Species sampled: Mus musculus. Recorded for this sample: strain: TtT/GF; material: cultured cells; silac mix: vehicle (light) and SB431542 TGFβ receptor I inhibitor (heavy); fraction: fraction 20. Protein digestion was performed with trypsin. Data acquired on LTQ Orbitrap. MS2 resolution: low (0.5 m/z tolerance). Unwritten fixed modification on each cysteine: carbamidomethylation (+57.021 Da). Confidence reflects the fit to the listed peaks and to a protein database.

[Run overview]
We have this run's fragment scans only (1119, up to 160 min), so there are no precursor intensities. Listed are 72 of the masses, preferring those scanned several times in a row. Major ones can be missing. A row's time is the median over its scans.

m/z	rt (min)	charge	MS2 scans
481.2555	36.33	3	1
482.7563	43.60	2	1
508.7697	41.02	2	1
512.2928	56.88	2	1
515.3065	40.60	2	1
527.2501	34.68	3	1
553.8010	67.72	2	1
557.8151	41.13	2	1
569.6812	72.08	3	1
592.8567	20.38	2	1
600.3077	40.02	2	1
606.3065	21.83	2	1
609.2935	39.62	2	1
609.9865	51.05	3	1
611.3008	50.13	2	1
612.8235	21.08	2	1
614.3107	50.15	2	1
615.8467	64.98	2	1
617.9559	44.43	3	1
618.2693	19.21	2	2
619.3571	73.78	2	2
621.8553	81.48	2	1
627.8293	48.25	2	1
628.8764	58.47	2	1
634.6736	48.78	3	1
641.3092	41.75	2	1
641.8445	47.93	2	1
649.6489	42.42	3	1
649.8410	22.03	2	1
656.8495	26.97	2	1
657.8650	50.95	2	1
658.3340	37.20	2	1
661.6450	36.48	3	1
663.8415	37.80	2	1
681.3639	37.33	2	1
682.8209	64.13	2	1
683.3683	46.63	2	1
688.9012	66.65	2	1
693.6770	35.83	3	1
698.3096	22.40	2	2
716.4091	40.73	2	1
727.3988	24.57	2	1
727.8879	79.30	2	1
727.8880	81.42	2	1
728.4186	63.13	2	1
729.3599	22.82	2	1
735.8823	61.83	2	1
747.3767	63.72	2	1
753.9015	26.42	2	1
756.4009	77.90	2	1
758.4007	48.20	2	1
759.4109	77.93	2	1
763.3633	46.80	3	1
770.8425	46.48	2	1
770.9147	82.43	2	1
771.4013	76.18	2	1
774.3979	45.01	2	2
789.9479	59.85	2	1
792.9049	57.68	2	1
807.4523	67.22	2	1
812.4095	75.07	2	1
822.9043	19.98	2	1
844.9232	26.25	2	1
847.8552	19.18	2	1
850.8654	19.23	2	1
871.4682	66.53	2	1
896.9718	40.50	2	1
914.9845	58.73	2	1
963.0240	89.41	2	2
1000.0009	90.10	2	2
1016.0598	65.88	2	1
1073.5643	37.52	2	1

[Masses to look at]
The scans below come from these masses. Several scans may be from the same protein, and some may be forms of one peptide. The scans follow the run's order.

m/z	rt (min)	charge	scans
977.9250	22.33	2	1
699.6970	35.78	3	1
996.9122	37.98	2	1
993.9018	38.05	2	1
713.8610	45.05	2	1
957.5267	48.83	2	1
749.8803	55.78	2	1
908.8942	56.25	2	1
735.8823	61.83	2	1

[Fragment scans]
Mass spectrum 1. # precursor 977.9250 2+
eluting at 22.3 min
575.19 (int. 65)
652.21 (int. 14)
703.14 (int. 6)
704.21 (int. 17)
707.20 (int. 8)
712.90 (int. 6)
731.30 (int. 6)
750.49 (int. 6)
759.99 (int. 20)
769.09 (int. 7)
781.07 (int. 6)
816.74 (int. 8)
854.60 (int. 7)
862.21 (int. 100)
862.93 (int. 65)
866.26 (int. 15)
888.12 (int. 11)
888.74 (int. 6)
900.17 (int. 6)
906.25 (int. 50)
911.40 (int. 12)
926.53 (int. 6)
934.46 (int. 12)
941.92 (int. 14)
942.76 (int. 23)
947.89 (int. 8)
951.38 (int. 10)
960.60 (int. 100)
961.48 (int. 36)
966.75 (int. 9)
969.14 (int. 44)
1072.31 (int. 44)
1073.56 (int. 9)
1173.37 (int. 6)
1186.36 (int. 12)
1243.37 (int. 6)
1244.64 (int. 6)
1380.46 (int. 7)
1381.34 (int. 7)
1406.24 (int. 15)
Possible identities: {"CAPGYYGNPSQGQPCHR(+6.02)": "99%"}
Peak labels: y4 575.19, y5 703.14, y12²⁺ 704.21, y6 759.99, b7 769.09, y15²⁺ 862.21, b8-NH3 866.26, y7 888.12, y16-H2O²⁺ 888.74, precursor-H2O²⁺ 969.14, y9 1072.31, y10 1186.36, y11 1243.37, b13 1380.46, b13 iso1 1381.34, y12 1406.24

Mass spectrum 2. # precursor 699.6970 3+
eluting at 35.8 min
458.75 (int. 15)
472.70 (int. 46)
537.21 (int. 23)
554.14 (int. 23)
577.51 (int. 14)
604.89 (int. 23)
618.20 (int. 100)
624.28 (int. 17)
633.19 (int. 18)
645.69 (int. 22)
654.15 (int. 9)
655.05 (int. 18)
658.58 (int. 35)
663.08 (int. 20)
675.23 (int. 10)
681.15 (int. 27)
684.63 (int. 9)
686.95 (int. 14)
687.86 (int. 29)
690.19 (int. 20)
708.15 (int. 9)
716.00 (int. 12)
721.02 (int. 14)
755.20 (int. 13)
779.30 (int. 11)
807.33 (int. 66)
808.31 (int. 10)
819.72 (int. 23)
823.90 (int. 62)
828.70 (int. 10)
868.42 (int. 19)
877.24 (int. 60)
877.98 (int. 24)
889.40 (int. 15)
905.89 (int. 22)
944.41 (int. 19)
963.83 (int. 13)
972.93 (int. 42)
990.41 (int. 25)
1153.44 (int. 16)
Possible identities: {"R(+6.02)GQTCVVHYTGMLEDGK(+6.02)K(+6.02)": "99%"}
Peak labels: b8²⁺ 472.70, b9²⁺ 554.14, y10²⁺ 577.51, b10²⁺ 604.89, b11-H2O²⁺ 624.28, b11²⁺ 633.19, y11²⁺ or y17³⁺ 645.69, b6 708.15, b13²⁺ 755.20, a7 779.30, b7 807.33, b7 iso1 808.31, b14²⁺ 819.72, b15-H2O²⁺ 868.42, b15²⁺ 877.24, y8 889.40, b16²⁺ 905.89, b8 944.41, b17²⁺ 972.93, y9 990.41, y10 1153.44

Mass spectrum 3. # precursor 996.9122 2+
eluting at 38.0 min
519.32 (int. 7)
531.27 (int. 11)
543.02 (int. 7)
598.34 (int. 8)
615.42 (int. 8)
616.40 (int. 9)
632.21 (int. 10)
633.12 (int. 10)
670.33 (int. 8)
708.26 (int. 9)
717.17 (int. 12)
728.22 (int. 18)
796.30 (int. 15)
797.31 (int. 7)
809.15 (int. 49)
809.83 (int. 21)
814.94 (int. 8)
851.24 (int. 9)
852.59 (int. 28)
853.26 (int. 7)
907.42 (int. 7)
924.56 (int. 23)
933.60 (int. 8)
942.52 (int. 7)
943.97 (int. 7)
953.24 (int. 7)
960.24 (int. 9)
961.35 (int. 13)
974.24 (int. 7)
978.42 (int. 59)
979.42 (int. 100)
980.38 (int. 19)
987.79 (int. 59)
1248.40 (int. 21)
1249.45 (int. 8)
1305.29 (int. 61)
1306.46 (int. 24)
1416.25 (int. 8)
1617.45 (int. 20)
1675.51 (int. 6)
Possible identities: {"QCSPSQGPCCTAQCAFK(+6.02)": "90%"}
Peak labels: y4 531.27, b5-NH3 543.02, b6-H2O 670.33, y12-H2O²⁺ 708.26, a7 or y12²⁺ 717.17, b7-NH3 728.22, y14²⁺ 809.15, y15²⁺ 852.59, precursor-H2O²⁺ 987.79, y10 1248.40, y10 iso1 1249.45, y11 1305.29, y11 iso1 1306.46, y14 1617.45, b15-H2O 1675.51

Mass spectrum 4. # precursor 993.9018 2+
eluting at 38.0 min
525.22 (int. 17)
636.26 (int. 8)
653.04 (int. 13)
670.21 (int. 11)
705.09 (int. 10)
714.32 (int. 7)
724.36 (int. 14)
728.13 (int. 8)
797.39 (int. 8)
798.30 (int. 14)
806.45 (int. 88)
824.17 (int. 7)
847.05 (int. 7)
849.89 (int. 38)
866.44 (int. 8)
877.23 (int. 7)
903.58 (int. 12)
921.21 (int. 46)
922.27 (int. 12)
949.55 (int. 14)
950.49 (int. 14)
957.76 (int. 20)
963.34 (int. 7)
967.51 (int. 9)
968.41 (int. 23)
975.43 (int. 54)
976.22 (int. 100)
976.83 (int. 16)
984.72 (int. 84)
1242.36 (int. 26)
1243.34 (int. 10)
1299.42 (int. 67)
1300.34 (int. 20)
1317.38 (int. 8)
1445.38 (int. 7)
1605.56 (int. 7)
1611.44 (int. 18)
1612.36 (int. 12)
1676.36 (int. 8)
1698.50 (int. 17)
Compared with scan 3, the neutral mass is about 6.02 Da lighter. Moved by the same mass, divided by the ion's charge: that scan's y4 to 525.22, y10 to 1242.36, y11 to 1299.42, y14 to 1611.44, y14²⁺ to 806.45.
Possible identities: {"QCSPSQGPCCTAQCAFK": "99%"}
Peak labels: y4 525.22, y5-NH3 636.26, y5 653.04, b6-H2O 670.21, y12²⁺ 714.32, y6 724.36, b7-NH3 728.13, y14-H2O²⁺ 797.39, y14²⁺ 806.45, b8-H2O 824.17, y15²⁺ 849.89, y8-NH3 968.41, precursor-H2O²⁺ 984.72, y10 1242.36, y10 iso1 1243.34, y11 1299.42, y11 iso1 1300.34, b12-NH3 1317.38, b13-NH3 1445.38, b14-NH3 1605.56, y14 1611.44, y14 iso1 1612.36, b15-NH3 1676.36, y15 1698.50

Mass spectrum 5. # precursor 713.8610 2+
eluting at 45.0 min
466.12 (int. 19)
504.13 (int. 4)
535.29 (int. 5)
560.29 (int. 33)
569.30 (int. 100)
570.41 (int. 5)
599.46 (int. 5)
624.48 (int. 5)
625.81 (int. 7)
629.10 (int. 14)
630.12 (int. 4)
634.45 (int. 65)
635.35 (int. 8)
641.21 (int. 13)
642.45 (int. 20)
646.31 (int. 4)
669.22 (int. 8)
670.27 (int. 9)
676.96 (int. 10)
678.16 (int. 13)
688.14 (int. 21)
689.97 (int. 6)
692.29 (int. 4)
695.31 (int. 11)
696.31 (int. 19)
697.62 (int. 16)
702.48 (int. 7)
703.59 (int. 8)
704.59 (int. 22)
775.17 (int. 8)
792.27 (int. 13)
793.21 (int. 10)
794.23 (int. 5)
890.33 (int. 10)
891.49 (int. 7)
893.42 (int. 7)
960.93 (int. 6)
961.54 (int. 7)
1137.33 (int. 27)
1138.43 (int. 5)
Possible identities: {"SAMPFTASPAPSTR(+6.02)": "99%"}
Peak labels: y4 466.12, y11-H2O²⁺ 560.29, y11²⁺ 569.30, y6 634.45, y13²⁺ 670.27, b7-H2O 688.14, precursor-H2O²⁺ 704.59, y8 792.27, b9 890.33, b9 iso1 891.49, y9 893.42, b10 961.54, y11 1137.33, y11 iso1 1138.43

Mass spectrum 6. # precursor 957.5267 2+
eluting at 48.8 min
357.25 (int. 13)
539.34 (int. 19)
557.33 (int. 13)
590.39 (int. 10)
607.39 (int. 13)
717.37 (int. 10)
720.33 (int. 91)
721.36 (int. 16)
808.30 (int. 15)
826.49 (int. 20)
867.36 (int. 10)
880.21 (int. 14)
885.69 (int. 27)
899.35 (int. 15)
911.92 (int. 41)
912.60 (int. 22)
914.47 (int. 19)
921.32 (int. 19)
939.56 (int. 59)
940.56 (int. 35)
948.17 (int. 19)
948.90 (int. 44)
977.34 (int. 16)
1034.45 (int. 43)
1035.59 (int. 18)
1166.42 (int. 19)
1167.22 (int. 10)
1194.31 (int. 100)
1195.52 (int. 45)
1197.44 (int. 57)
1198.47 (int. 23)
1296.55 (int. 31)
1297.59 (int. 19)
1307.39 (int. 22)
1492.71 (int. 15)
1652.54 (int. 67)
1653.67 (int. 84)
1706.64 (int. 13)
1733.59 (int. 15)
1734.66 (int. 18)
Possible identities: {"VR(+6.02)PCVVYGGAEIGQQIR(+6.02)": "99%"}
Peak labels: y5 607.39, b6 717.37, y6 720.33, y6 iso1 721.36, b16²⁺ 867.36, b7 880.21, precursor-H2O²⁺ 948.17, y9 977.34, y10 1034.45, y10 iso1 1035.59, a11 1166.42, b11 1194.31, y11 1197.44, y11 iso1 1198.47, y12 1296.55, y12 iso1 1297.59, b12 1307.39, b14 1492.71, y15 1652.54, y15 iso1 1653.67, b16 1733.59, b16 iso1 1734.66

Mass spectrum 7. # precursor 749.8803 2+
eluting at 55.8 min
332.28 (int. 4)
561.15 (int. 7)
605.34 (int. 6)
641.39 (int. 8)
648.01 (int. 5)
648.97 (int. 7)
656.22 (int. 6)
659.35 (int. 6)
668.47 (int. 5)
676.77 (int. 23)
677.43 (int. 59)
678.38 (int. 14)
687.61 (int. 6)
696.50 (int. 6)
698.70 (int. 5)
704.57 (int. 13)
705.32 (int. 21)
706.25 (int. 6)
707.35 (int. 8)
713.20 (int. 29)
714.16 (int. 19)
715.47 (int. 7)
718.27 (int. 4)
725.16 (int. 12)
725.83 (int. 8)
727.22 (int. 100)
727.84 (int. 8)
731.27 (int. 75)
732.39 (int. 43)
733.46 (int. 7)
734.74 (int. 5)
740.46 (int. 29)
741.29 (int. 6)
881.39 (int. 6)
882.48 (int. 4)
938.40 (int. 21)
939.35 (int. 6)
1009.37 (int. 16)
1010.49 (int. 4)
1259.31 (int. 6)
Possible identities: {"MNMLAGPQPYGVSK(+6.02)": "75%"}
Peak labels: b5 561.15, y6 656.22, b7 715.47, precursor-H2O²⁺ 740.46, y8 881.39, y8 iso1 882.48, y9 938.40, y9 iso1 939.35, y10 1009.37, y10 iso1 1010.49, b12 1259.31

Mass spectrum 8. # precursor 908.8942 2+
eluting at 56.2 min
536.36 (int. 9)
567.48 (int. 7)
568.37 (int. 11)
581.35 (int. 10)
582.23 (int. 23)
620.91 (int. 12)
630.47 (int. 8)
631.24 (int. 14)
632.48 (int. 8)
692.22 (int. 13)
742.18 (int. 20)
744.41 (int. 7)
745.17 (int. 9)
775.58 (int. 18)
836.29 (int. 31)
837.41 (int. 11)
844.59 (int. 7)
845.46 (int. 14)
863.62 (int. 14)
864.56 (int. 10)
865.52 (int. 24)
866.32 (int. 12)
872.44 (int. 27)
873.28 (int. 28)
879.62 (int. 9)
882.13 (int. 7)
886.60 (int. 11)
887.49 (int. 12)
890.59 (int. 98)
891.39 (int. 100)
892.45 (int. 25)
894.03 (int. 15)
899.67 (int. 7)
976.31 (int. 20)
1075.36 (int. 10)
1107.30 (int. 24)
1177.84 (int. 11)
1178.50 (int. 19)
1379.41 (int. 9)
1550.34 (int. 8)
Possible identities: {"SGMYTVAMAYCGSGNNK(+6.02)": "99%"}
Peak labels: y6 582.23, b7-H2O 692.22, y7 742.18, y16²⁺ 865.52, precursor-H2O²⁺ 899.67, y9 976.31, b10 1075.36, y10 1107.30, y11 1178.50, b13 1379.41, b15 1550.34

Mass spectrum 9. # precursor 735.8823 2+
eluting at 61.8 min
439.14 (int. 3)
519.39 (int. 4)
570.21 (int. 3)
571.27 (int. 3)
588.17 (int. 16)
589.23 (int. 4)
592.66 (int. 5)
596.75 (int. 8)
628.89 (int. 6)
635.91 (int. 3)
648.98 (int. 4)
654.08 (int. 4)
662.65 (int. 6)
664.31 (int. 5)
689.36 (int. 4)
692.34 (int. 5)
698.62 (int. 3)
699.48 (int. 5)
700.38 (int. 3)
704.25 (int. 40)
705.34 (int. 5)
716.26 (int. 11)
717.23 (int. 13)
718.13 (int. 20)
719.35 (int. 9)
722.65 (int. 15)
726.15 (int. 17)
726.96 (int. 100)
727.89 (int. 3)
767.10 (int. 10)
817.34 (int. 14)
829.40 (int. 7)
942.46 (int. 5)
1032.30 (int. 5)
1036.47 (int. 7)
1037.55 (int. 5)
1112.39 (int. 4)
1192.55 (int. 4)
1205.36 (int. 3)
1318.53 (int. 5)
Possible identities: {"FMCSQLPNQVLK(+6.02)": "99%"}
Peak labels: b3 439.14, y10-H2O²⁺ or y10-NH3²⁺ 588.17, y10²⁺ 596.75, b5 654.08, y6 704.25, y6 iso1 705.34, precursor-H2O²⁺ 726.96, b6 767.10, y7 817.34, y10 1192.55, b10 1205.36, b11 1318.53

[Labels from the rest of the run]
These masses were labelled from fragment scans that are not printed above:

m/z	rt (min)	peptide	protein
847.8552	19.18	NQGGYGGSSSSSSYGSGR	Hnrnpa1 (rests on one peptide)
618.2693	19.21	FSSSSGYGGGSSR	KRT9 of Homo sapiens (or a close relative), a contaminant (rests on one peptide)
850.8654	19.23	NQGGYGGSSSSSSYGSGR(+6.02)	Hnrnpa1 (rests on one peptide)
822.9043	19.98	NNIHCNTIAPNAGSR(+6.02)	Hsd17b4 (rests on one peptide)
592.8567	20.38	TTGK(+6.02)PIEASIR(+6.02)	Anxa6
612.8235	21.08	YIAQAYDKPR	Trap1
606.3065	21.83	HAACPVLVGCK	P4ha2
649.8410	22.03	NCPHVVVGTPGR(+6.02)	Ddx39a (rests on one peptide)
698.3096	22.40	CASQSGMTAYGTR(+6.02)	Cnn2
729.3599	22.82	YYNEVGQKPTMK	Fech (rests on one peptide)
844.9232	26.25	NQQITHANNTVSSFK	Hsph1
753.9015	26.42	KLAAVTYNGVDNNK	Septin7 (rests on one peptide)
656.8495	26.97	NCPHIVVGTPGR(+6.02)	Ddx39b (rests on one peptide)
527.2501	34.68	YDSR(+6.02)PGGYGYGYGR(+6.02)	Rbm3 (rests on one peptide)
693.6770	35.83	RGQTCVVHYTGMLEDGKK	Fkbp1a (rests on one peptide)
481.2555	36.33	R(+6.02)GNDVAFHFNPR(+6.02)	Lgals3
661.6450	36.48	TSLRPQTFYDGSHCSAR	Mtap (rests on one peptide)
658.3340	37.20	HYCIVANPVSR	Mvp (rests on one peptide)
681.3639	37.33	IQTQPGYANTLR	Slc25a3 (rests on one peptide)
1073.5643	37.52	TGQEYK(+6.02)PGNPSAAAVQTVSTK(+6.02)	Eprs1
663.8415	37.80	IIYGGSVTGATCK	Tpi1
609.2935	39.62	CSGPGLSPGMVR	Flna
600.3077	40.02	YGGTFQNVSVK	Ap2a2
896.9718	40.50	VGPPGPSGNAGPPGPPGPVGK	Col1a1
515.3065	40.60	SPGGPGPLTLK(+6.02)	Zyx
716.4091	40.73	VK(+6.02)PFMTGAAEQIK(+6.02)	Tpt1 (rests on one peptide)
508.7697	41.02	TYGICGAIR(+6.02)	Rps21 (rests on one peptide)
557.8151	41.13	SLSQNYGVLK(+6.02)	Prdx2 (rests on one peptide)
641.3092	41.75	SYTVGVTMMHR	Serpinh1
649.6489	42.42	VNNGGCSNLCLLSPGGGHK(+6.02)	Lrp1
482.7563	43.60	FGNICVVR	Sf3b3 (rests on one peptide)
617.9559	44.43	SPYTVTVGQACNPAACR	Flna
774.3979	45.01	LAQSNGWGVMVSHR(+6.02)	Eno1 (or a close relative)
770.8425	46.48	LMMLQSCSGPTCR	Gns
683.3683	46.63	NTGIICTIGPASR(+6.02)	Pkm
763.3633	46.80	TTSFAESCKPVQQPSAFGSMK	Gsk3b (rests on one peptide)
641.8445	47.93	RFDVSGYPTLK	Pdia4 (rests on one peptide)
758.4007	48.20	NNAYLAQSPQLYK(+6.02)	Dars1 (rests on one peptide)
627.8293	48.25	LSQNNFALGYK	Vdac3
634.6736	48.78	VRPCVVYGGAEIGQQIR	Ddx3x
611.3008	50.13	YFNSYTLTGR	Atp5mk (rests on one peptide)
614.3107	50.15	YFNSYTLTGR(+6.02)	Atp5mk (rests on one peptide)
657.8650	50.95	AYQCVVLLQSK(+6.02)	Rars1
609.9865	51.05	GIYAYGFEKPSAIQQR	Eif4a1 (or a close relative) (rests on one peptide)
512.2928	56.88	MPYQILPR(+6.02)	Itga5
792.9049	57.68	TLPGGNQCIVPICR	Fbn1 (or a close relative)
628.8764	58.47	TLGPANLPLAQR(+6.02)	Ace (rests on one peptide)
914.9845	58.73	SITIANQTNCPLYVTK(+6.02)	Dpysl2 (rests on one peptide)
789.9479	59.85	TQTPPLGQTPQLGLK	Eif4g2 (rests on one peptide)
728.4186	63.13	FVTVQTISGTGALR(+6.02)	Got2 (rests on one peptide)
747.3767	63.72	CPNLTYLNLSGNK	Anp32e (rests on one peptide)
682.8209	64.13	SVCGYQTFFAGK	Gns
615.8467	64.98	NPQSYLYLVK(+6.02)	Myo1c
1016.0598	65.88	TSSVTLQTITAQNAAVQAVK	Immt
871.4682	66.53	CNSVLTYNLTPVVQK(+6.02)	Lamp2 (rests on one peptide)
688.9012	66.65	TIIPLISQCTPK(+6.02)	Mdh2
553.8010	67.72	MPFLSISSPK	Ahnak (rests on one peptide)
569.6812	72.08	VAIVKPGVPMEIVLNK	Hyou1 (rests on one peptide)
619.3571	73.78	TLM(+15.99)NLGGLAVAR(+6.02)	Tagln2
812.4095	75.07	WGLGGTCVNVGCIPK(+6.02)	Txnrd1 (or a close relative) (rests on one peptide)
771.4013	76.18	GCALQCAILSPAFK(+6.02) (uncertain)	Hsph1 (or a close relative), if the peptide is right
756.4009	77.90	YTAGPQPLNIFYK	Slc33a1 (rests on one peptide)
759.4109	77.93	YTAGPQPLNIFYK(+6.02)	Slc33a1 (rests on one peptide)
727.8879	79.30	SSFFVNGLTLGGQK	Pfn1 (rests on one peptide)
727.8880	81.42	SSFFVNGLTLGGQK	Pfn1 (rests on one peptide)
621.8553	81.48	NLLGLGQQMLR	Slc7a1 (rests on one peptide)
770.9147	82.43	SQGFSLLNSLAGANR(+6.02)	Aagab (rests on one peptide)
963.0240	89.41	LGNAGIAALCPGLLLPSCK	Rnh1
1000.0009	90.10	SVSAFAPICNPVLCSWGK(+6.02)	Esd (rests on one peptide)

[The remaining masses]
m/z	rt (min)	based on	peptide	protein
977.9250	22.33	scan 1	CAPGYYGNPSQGQPCHR(+6.02)	Hspg2
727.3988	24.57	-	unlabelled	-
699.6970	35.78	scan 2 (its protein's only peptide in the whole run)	R(+6.02)GQTCVVHYTGMLEDGK(+6.02)K(+6.02)	Fkbp1a (rests on one peptide)
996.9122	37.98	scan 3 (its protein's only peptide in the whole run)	QCSPSQGPCCTAQCAFK(+6.02)	Adam10 (rests on one peptide)
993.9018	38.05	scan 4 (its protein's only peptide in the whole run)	QCSPSQGPCCTAQCAFK	Adam10 (rests on one peptide)
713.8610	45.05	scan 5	SAMPFTASPAPSTR(+6.02)	Pdlim1
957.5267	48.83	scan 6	VR(+6.02)PCVVYGGAEIGQQIR(+6.02)	Ddx3x
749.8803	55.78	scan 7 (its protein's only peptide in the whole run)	MNMLAGPQPYGVSK(+6.02) (uncertain)	Tnks1bp1, if the peptide is right (rests on one peptide)
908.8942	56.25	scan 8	SGMYTVAMAYCGSGNNK(+6.02)	Psmd1
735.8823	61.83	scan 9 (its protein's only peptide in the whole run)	FMCSQLPNQVLK(+6.02)	Ehd4 (rests on one peptide)
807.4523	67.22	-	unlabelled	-